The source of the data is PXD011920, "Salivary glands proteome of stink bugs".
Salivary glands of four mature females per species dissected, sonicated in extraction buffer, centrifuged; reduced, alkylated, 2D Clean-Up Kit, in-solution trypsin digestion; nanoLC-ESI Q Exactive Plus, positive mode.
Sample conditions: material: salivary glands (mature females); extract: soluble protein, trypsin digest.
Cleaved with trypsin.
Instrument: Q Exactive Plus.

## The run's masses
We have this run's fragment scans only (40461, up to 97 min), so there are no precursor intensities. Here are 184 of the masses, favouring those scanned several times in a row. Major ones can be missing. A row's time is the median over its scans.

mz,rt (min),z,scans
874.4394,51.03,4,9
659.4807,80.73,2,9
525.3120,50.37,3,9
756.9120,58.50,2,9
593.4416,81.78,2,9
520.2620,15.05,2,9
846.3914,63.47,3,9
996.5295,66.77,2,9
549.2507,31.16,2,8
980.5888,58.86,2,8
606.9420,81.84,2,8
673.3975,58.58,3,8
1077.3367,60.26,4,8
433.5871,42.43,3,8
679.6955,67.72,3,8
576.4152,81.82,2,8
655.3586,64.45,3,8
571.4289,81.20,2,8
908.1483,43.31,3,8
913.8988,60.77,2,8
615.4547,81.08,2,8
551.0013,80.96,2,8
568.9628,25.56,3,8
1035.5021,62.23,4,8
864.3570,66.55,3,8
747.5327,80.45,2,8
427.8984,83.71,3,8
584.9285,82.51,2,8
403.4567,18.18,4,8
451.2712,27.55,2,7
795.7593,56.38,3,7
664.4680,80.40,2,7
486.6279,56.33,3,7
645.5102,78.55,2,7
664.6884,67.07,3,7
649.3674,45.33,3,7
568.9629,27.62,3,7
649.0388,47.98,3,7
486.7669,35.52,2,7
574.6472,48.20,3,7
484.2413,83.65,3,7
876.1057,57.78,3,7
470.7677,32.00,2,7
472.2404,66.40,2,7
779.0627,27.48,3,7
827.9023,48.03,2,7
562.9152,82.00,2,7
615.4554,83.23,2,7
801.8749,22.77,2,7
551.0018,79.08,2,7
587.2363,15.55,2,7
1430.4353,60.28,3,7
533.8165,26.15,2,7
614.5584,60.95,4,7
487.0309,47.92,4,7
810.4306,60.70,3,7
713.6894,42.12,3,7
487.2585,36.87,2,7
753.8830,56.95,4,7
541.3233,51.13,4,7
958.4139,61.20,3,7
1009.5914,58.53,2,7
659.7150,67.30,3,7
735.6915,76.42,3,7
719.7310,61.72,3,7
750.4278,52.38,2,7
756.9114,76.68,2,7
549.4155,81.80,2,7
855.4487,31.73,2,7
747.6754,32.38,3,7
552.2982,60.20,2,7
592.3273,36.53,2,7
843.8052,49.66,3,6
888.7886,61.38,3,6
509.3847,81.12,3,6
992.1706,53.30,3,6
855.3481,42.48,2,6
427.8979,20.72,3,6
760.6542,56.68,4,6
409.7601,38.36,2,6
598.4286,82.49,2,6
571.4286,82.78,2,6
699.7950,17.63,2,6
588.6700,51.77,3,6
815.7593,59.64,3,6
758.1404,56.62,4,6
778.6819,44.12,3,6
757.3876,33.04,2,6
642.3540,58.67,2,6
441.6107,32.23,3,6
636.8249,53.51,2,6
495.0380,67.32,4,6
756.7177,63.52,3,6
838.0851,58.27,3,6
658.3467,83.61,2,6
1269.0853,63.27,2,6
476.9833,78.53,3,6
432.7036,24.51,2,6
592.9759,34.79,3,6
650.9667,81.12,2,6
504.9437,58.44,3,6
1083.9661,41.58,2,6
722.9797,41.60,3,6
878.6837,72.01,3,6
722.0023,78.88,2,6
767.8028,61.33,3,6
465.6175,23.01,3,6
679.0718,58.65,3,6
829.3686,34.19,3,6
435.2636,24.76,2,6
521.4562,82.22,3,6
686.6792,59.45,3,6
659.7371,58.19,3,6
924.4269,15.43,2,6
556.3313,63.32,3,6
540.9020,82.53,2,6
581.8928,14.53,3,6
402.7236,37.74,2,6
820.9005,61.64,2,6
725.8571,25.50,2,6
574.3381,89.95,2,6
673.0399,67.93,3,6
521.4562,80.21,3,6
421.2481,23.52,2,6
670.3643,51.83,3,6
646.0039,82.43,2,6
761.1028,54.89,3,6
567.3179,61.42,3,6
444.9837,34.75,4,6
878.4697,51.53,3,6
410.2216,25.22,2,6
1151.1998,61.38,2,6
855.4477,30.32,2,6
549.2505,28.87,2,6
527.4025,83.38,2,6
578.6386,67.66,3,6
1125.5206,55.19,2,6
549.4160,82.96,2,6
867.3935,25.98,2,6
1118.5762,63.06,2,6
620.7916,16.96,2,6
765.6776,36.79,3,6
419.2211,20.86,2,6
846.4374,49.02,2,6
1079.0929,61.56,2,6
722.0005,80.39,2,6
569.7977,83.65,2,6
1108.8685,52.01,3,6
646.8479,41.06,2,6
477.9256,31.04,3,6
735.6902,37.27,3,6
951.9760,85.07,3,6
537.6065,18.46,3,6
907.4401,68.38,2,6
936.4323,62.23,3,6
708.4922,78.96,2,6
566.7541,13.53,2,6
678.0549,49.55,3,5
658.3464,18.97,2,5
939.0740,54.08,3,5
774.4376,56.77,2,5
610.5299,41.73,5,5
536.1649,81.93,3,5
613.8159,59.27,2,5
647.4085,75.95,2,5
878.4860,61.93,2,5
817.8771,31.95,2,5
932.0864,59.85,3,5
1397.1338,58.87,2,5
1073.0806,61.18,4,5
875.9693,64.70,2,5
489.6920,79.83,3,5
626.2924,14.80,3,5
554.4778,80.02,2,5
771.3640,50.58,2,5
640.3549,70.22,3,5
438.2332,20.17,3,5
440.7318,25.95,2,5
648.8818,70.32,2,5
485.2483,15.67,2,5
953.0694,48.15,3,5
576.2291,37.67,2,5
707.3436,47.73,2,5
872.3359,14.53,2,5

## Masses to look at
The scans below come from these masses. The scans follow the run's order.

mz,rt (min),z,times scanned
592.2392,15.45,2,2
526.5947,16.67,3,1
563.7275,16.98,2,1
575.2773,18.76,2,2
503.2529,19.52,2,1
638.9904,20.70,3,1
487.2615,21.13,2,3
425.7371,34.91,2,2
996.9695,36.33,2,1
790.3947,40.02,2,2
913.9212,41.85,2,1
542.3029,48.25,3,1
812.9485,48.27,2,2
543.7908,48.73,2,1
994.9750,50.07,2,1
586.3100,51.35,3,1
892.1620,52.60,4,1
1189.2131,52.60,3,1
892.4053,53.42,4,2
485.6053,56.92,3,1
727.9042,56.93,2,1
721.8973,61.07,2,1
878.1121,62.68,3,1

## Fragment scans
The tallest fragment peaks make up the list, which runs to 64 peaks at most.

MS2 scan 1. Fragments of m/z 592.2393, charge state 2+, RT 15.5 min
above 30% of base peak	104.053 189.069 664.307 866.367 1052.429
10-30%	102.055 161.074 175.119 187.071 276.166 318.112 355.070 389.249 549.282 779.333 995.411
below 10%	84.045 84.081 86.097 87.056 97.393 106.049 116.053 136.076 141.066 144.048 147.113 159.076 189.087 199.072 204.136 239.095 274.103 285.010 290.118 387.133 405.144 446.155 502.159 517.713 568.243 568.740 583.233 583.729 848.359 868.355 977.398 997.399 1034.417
What each peak is:
y1 175.119
y2 276.166
y3 389.249
y4 549.282
y5 664.307
y6 779.333
y7 866.367
y8 995.411
y9 1052.429
b2 189.069
b3 318.112
b4 405.144
y7-H2O 848.359
y8-H2O 977.398
y9-H2O 1034.417
y9-H2O++ 517.713
b4-H2O 387.133
b5-H2O 502.159
a2 161.074
a3 290.118
precursor-H2O++ 583.233
precursor-NH3++ 583.729
int GE-CO 159.076
int GE 187.071
int GES 274.103
imm(E-H2O) 84.045
imm(L/I) 86.097
imm(E) 102.055
imm(M) 104.053
Possible sequences: {"MGESDDC[+57.0215]ITR": "99%"}

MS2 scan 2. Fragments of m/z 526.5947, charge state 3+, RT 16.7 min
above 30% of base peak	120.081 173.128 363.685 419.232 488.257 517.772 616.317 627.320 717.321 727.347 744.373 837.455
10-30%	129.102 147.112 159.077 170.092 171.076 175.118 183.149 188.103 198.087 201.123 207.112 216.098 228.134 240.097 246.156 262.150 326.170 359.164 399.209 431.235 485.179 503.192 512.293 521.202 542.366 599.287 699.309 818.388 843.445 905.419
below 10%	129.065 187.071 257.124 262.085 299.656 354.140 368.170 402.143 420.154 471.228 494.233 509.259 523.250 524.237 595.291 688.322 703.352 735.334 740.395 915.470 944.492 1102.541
What each peak is:
y1 147.112
y5 542.366
y8 915.470
y14++ 744.373
b2 201.123
y1-H2O 129.102
a2 173.128
Possible sequences: {"SLDASGEEDEPGIKK selected as M+3": "40%"}

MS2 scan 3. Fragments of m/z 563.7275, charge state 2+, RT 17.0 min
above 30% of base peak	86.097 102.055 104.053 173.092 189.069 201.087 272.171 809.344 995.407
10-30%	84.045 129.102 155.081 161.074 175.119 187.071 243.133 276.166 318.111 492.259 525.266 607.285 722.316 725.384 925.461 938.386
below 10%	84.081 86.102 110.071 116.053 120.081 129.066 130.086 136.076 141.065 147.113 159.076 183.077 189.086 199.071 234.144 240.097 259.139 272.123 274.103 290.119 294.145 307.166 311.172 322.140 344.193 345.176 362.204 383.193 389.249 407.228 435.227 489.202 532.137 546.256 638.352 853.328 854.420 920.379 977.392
Against scan 1, the neutral mass is about 57.02 Da lighter. The peaks in common include that scan's b2, b3, y1, y2 and y3. Moved by the same mass: scan 1's y4 to 492.259, y5 to 607.285, y6 to 722.316, y7 to 809.344, y8 to 938.386.
What each peak is:
y1 175.119
y2 276.166
y3 389.249
y4 492.259
y5 607.285
y6 722.316
y7 809.344
y8 938.386
y9 995.407
b2 189.069
b3 318.111
y2-NH3 259.139
y8-H2O 920.379
y9-H2O 977.392
y9-H2O++ 489.202
a2 161.074
a3 290.119
int GE-CO 159.076
int GE 187.071
int GES 274.103
imm(E-H2O) 84.045
imm(L/I) 86.097
imm(E) 102.055
imm(M) 104.053
Possible sequences: {"MGESDDCITR": "99%"}

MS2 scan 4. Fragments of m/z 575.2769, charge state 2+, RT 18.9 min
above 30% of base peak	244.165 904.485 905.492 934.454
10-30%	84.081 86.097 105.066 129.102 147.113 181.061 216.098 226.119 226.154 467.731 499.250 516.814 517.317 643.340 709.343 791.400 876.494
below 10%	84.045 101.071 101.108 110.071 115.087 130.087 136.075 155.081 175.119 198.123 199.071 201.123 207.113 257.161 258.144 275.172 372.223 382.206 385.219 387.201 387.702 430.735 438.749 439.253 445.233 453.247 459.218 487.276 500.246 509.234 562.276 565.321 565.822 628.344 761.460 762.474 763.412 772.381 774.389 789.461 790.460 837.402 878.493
What each peak is:
y1 175.119
y4 562.276
y5 709.343
y6 837.402
y7 934.454
y7++ 467.731
b2 216.098
y7-NH3++ 459.218
b2-NH3 199.071
imm(Q-NH3) 84.045
imm(Q) 101.071
Possible sequences: {"SQPQFQQMR": "98%"}

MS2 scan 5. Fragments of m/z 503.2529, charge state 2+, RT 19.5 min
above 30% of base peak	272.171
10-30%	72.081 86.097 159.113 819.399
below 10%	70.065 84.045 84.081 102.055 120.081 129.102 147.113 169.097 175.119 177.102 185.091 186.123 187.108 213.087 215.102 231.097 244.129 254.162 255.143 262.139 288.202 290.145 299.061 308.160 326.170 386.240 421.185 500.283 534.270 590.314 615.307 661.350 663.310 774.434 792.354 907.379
What each peak is:
y1 147.113
y4 386.240
y5 500.283
y6 615.307
y6++ 308.160
y8 819.399
b2 187.108
b3 244.129
y1-H2O 129.102
b2-H2O 169.097
a2 159.113
imm(P) 70.065
imm(V) 72.081
imm(K-NH3) 84.081
imm(F) 120.081
Possible sequences: {"SVGFDNPAAK": "99%"}

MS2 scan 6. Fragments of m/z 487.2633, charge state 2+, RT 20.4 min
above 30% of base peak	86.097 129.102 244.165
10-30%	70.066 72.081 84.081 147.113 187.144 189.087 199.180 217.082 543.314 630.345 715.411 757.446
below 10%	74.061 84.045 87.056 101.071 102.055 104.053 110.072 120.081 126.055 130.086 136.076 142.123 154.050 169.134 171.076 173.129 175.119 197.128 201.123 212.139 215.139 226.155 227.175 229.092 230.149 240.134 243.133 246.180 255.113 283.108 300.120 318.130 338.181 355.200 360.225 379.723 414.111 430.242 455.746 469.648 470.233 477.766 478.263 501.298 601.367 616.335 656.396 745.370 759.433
What each peak is:
y1 147.113
y2 244.165
y5 543.314
y6 656.396
y7 757.446
b2 217.082
b3 318.130
y1-H2O 129.102
y1-NH3 130.086
y2-H2O 226.155
y3-H2O 355.200
b3-H2O 300.120
a2 189.087
precursor-H2O++ 478.263
int TI-CO 187.144
int TI-H2O 197.128
int TI 215.139
int LE 243.133
imm(P) 70.066
imm(T) 74.061
imm(E-H2O) 84.045
imm(K-NH3) 84.081
imm(L/I) 86.097
imm(E) 102.055
Possible sequences: {"SETIGLEPK": "80%"}

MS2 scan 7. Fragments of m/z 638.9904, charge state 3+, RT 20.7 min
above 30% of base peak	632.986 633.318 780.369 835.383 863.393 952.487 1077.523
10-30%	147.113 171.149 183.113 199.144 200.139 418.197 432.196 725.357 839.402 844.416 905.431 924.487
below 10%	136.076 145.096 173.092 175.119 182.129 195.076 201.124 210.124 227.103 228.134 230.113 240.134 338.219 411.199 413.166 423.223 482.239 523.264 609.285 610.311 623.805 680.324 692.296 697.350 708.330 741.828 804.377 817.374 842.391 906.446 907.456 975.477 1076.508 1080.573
What each peak is:
y1 147.113
y3 423.223
y5 609.285
y7 835.383
y7++ 418.197
y8++ 482.239
y14++ 844.416
b2 228.134
b6 725.357
b7 839.402
b8 952.487
b9 1080.573
y7-H2O 817.374
b2-H2O 210.124
b6-NH3 708.330
b7-H2O++ 411.199
a2 200.139
a8 924.487
precursor-H2O+++ 632.986
precursor-NH3+++ 633.318
int PE 227.103
int PEGE 413.166
int PEDNLK 697.350
Possible sequences: {"QVRPEDNLKPEGEFEK": "99%"}

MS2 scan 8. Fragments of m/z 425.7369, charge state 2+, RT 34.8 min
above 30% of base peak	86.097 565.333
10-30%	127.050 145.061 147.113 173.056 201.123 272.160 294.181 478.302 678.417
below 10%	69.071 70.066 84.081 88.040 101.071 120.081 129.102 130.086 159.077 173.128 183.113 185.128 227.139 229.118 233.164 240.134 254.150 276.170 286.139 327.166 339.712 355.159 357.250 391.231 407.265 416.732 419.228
What each peak is:
y1 147.113
y2 294.181
y3 407.265
y4 478.302
y5 565.333
y6 678.417
y6++ 339.712
b2 173.056
b3 286.139
y1-H2O 129.102
y1-NH3 130.086
y2-H2O 276.170
b4-H2O 355.159
a2 145.061
precursor-H2O++ 416.732
int SA 159.077
int IS-CO 173.128
int IS-H2O 183.113
int AL 185.128
int IS 201.123
int DI 229.118
int ISA-H2O 254.150
int ISA 272.160
int SALF 419.228
imm(K-NH3) 84.081
imm(L/I) 86.097
imm(D) 88.040
imm(F) 120.081
Possible sequences: {"GDISALFK": "99%"}

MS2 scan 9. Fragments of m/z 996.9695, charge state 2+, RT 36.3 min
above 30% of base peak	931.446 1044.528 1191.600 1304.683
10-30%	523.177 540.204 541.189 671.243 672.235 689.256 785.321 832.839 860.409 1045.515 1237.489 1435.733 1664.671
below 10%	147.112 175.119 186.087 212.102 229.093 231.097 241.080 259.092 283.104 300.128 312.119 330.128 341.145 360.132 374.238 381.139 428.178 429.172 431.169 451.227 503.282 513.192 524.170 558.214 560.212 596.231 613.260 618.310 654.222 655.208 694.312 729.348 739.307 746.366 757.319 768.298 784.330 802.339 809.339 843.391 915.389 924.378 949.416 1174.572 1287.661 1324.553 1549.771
What each peak is:
y1 147.112
y3 374.238
y4 503.282
y5 618.310
y6 746.366
y7 860.409
y8 931.446
y9 1044.528
y10 1191.600
y11 1304.683
y12 1435.733
y13 1549.771
b2 259.092
b3 330.128
b5 558.214
b6 689.256
b7 802.339
b8 949.416
y10-NH3 1174.572
y11-NH3 1287.661
b2-H2O 241.080
b3-H2O 312.119
b5-H2O 540.204
b5-NH3 541.189
b6-H2O 671.243
b6-NH3 672.235
b7-H2O 784.330
a2 231.097
int AN 186.087
int NN 229.093
int ANN 300.128
int NNM 360.132
int EANN 429.172
int ANNM 431.169
Possible sequences: {"EEANNMIFIANQDENIK": "99%"}

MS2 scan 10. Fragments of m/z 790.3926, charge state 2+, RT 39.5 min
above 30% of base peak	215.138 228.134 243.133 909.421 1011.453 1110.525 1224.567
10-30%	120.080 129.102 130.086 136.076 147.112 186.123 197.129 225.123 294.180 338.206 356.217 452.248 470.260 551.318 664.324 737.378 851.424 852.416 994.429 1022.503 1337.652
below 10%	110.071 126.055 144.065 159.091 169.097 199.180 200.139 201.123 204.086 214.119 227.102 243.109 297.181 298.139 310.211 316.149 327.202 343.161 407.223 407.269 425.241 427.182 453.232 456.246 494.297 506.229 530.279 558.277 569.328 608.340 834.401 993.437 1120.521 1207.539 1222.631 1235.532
What each peak is:
y1 147.112
y2 294.180
y3 407.269
y4 494.297
y5 608.340
y6 737.378
y7 851.424
y8 1011.453
y8++ 506.229
y9 1110.525
y10 1224.567
y11 1337.652
b2 243.133
b3 356.217
b4 470.260
b5 569.328
y1-H2O 129.102
y1-NH3 130.086
y7-NH3 834.401
y8-H2O 993.437
y8-NH3 994.429
y10-NH3 1207.539
b2-H2O 225.123
b3-H2O 338.206
b4-H2O 452.248
b4-NH3 453.232
b5-H2O 551.318
a2 215.138
int NV-CO 186.123
int IN-CO 200.139
int SL 201.123
int NV 214.119
int IN 228.134
int INV 327.202
imm(F) 120.080
Possible sequences: {"ELINVC[+57.0215]NENSLFK": "99%"}

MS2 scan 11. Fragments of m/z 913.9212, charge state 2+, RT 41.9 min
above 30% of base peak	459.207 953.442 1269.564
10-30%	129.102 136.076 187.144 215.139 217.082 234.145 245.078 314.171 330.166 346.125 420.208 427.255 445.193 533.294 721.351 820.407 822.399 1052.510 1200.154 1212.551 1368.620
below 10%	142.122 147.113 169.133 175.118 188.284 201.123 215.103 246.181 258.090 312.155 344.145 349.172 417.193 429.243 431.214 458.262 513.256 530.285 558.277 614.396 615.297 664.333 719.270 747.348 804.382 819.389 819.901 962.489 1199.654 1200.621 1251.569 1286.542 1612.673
What each peak is:
y1 147.113
y2 234.145
y3 349.172
y4 420.208
y5 533.294
y6 664.333
y7 721.351
y8 822.399
y9 953.442
y10 1052.510
y11 1212.551
y12 1269.564
y13 1368.620
b2 215.139
b3 330.166
b4 459.207
b5 558.277
b6 615.297
y1-H2O 129.102
b3-H2O 312.155
a2 187.144
a4 431.214
a5 530.285
int TD 217.082
int DE 245.078
int DEV 344.145
int TDE 346.125
int TDEV 445.193
Possible sequences: {"ITDEVGC[+57.0215]VMTGMIADSK": "99%"}

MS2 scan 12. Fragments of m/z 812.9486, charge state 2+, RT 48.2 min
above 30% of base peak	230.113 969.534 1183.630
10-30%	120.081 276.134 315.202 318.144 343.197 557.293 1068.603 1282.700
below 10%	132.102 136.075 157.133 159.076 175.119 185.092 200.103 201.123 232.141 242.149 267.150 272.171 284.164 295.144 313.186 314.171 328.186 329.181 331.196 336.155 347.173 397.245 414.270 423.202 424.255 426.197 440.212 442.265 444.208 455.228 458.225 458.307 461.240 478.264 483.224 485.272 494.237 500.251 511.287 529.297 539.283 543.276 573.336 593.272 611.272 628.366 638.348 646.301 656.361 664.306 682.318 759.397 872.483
What each peak is:
y1 175.119
y2 232.141
y4 458.307
y5 573.336
y7 759.397
y8 872.483
y9 969.534
y9++ 485.272
y10 1068.603
y11 1183.630
y12 1282.700
b2 159.076
b3 230.113
b4 343.197
b5 442.265
b6 557.293
b7 656.361
b5-H2O 424.255
b6-H2O 539.283
b7-H2O 638.348
a4 315.202
a5 414.270
a6 529.297
a7 628.366
int GAI 242.149
int VDV 314.171
int IVD 328.186
Possible sequences: {"TGAIVDVPIGEDLLGR": "99%"}

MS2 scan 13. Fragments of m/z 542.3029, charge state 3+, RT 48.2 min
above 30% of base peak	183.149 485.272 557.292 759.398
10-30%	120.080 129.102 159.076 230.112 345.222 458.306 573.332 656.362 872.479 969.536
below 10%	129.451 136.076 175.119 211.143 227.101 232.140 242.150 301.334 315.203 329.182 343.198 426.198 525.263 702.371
Same neutral mass as scan 12, at another charge and at about the same time. Recurring here: that scan's y1, y2, y4, y5, y7, y8, y9 and y9++.
What each peak is:
y1 175.119
y2 232.140
y3 345.222
y4 458.306
y5 573.332
y6 702.371
y7 759.398
y8 872.479
y9 969.536
y9++ 485.272
b2 159.076
b3 230.112
b4 343.198
b6 557.292
b7 656.362
a4 315.203
int PI-CO 183.149
int PI 211.143
int GAI 242.150
Possible sequences: {"TGAIVDVPIGEDLLGR": "99%"}

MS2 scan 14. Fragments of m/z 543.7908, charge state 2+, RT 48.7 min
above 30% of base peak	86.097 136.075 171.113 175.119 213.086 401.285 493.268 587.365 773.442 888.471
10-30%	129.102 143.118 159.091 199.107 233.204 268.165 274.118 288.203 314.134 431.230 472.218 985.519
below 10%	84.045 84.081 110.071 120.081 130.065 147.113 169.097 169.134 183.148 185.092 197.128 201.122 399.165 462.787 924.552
What each peak is:
y1 175.119
y2 288.203
y3 401.285
y4 587.365
y5 773.442
y6 888.471
y7 985.519
y7++ 493.268
b2 199.107
b3 314.134
a2 171.113
int PD-CO 185.092
int PD 213.086
int PDW 399.165
imm(L/I) 86.097
imm(W) 159.091
Possible sequences: {"TPDWWLLR": "99%"}

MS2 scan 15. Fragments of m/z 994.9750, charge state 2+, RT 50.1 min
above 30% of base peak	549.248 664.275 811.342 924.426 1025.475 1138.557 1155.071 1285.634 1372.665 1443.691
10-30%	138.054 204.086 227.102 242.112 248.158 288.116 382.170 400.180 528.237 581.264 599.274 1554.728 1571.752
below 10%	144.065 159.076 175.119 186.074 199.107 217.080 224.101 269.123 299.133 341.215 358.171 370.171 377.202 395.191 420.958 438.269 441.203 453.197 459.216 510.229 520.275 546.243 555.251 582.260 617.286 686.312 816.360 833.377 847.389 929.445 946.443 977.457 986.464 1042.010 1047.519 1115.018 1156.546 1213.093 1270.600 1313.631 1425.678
What each peak is:
y2 248.158
y3 377.202
y5 549.248
y6 664.275
y7 811.342
y8 924.426
y9 1025.475
y10 1138.557
y11 1285.634
y12 1372.665
y13 1443.691
y14 1571.752
b2 159.076
b6 546.243
b7 617.286
y13-H2O 1425.678
y14-NH3 1554.728
b3-H2O 242.112
b4-H2O 299.133
b5-H2O 400.180
b6-H2O 528.237
b7-H2O 599.274
b8-H2O 686.312
b9-H2O 833.377
precursor-NH3++ 986.464
int GTQA 358.171
Possible sequences: {"GTTGTQASFLTLFDGDETK": "99%"}

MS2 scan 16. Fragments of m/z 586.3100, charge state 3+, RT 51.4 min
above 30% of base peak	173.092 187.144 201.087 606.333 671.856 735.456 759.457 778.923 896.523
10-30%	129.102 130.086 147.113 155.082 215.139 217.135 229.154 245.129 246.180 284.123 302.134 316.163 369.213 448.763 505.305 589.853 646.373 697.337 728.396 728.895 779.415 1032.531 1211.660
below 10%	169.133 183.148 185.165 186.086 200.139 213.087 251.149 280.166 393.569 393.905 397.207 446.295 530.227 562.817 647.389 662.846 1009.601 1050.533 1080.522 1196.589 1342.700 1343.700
What each peak is:
y1 147.113
y2 246.180
y4 446.295
y6 646.373
y7 759.457
y8 896.523
y8++ 448.763
y9 1009.601
y9++ 505.305
y10++ 562.817
y11 1211.660
y11++ 606.333
y12 1342.700
y12++ 671.856
y13++ 728.396
y14++ 778.923
b2 201.087
b3 302.134
y1-H2O 129.102
y1-NH3 130.086
y2-NH3 229.154
y4-NH3++ 215.139
y12-H2O++ 662.846
b3-H2O 284.123
b4-H2O 397.207
a2 173.092
int IH 251.149
y13++ isotope 728.895
y12 isotope 1343.700
Possible sequences: {"AETLMSDIHLAESLVK": "99%"}

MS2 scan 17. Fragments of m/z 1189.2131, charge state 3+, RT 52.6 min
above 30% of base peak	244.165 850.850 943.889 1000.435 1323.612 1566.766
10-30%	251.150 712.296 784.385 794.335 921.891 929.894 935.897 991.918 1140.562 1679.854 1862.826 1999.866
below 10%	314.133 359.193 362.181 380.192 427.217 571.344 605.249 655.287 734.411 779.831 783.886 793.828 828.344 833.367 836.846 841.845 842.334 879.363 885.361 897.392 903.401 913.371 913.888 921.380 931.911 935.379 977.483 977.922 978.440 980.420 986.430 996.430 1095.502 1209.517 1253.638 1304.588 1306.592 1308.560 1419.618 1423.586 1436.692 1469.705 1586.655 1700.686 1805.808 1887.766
What each peak is:
y2 244.165
y3 359.193
y5 571.344
y6 734.411
y8 977.483
y9 1140.562
y10 1253.638
y12 1469.705
y13 1566.766
y13++ 783.886
y14 1679.854
b2 251.150
b3 380.192
b9 980.420
b11++ 605.249
b12 1308.560
b13 1423.586
b13++ 712.296
b14 1586.655
b14++ 793.828
b15 1700.686
b15++ 850.850
b16++ 943.889
b17 1999.866
b17++ 1000.435
b3-H2O 362.181
b15-H2O++ 841.845
b15-NH3++ 842.334
b16-NH3++ 935.379
b17-NH3++ 991.918
int PSE 314.133
int LPSE 427.217
y13++ isotope 784.385
b14++ isotope 794.335
Possible sequences: {"HIEMGTSSHNDVDYNWLPSEIYNEYVLDPK": "99%"}

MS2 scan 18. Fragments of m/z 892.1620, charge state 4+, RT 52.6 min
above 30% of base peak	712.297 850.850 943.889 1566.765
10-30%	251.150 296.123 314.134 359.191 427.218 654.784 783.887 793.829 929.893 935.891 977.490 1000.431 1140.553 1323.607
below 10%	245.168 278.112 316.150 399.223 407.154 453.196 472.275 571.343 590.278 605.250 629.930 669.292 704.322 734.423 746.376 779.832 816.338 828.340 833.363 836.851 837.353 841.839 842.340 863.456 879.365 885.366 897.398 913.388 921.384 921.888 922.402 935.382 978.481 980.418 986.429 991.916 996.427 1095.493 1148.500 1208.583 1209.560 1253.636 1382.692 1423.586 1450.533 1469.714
Same neutral mass as scan 17, at another charge and at about the same time. Shared peaks include scan 17's y3, y5, y8, y9, y10, y12, y13 and y13++.
What each peak is:
y3 359.191
y4 472.275
y5 571.343
y7 863.456
y8 977.490
y9 1140.553
y10 1253.636
y11 1382.692
y12 1469.714
y13 1566.765
y13++ 783.887
b2 251.150
b9 980.418
b11++ 605.250
b12++ 654.784
b13 1423.586
b13++ 712.297
b14++ 793.829
b15++ 850.850
b16++ 943.889
b17++ 1000.431
b15-H2O++ 841.839
b15-NH3++ 842.340
b16-NH3++ 935.382
b17-NH3++ 991.916
int YN 278.112
int PSE-H2O 296.123
int PSE 314.134
int YNE 407.154
int LPSE 427.218
int PSEIY 590.278
int PSEIYN 704.322
Possible sequences: {"HIEMGTSSHNDVDYNWLPSEIYNEYVLDPK": "99%"}

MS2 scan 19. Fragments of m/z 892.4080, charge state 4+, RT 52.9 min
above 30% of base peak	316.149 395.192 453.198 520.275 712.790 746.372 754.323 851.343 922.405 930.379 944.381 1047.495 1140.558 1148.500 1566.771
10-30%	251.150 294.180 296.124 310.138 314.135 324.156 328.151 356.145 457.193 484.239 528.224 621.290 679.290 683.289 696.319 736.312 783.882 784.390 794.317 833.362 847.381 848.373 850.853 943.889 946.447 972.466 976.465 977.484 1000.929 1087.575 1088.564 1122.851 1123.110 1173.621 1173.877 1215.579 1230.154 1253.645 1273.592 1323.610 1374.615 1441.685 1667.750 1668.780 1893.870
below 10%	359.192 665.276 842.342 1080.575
Against scan 18, the neutral mass is about 0.98 Da heavier. Shared peaks include that scan's b2, y3, y8, y9, y10, y13 and y13++. Shifted by that mass, divided by the ion's charge: scan 18's b13++ to 712.790, b14++ to 794.317, b15++ to 851.343, b16++ to 944.381, b17++ to 1000.929.
What each peak is:
y3 359.192
y8 977.484
y9 1140.558
y10 1253.645
y13 1566.771
y13++ 783.882
b2 251.150
b13++ 712.790
b14++ 794.317
b15++ 851.343
b16++ 944.381
b17++ 1000.929
b15-H2O++ 842.342
b20-H2O++ 1148.500
int PSE-H2O 296.124
int PSE 314.135
y13++ isotope 784.390
Possible sequences: {"HIEMGTSSHN[+0.9840]DVDYNWLPSEIYNEYVLDPK": "75%"}

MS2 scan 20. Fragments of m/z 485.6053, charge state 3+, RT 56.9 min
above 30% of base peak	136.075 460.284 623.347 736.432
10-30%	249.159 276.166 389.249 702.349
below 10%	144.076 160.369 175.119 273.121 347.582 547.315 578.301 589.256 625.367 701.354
What each peak is:
y1 175.119
y2 276.166
y3 389.249
y4 460.284
y5 623.347
y6 736.432
b3 273.121
y9-H2O++ 547.315
b6-NH3 589.256
b7-H2O 701.354
b7-NH3 702.349
a2 144.076
imm(Y) 136.075
Possible sequences: {"GNTAVYLLYALTR": "99%"}

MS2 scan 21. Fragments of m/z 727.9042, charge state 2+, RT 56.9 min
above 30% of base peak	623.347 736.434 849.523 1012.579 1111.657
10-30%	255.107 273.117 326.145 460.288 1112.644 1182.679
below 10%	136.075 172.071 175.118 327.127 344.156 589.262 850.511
Same neutral mass as scan 20, at another charge and at about the same time. Shared peaks include that scan's b3, y1, y4, y5 and y6.
What each peak is:
y1 175.118
y4 460.288
y5 623.347
y6 736.434
y7 849.523
y8 1012.579
y9 1111.657
y10 1182.679
b2 172.071
b3 273.117
b4 344.156
b3-H2O 255.107
b4-H2O 326.145
b4-NH3 327.127
b6-NH3 589.262
imm(Y) 136.075
Possible sequences: {"GNTAVYLLYALTR": "99%"}

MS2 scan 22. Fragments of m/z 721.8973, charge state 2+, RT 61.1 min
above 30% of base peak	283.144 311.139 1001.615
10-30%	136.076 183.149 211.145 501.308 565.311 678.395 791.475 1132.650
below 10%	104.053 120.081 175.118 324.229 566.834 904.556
What each peak is: no assignments
Possible sequences: unassigned

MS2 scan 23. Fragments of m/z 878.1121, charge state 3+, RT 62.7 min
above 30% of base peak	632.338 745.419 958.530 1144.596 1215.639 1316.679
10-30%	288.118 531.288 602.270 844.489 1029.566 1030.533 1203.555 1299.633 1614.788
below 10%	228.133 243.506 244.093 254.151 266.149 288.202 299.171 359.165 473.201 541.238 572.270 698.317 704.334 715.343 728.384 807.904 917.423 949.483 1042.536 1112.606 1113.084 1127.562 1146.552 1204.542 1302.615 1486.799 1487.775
What each peak is:
y2 288.202
y4 531.288
y4++ 266.149
y5 632.338
y6 745.419
y7 844.489
y8 958.530
y9 1029.566
y10 1144.596
y11 1215.639
y12 1316.679
y14 1486.799
b2 228.133
b5 602.270
b6 715.343
b11 1203.555
y6-NH3 728.384
y10-NH3 1127.562
b6-NH3 698.317
int NE 244.093
int TAD 288.118
Possible sequences: {"LNENMIC[+57.0215]SLAGITADANVLTNELR": "90%"}

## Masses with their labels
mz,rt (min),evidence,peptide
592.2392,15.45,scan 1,MGESDDC[+57.0215]ITR
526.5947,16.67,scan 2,SLDASGEEDEPGIKK selected as M+3 (only a guess)
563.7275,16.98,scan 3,MGESDDCITR
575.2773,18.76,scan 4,SQPQFQQMR
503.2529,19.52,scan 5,SVGFDNPAAK
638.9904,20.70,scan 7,QVRPEDNLKPEGEFEK
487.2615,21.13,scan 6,SETIGLEPK (uncertain)
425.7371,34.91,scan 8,GDISALFK
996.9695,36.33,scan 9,EEANNMIFIANQDENIK
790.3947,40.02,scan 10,ELINVC[+57.0215]NENSLFK
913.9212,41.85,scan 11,ITDEVGC[+57.0215]VMTGMIADSK
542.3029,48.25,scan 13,TGAIVDVPIGEDLLGR
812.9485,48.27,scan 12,TGAIVDVPIGEDLLGR
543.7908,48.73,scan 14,TPDWWLLR
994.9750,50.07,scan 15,GTTGTQASFLTLFDGDETK
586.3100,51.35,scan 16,AETLMSDIHLAESLVK
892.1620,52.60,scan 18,HIEMGTSSHNDVDYNWLPSEIYNEYVLDPK
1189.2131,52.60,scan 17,HIEMGTSSHNDVDYNWLPSEIYNEYVLDPK
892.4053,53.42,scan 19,HIEMGTSSHN[+0.9840]DVDYNWLPSEIYNEYVLDPK (uncertain)
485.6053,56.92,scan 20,GNTAVYLLYALTR
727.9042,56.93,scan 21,GNTAVYLLYALTR
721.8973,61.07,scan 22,unlabelled
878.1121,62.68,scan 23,LNENMIC[+57.0215]SLAGITADANVLTNELR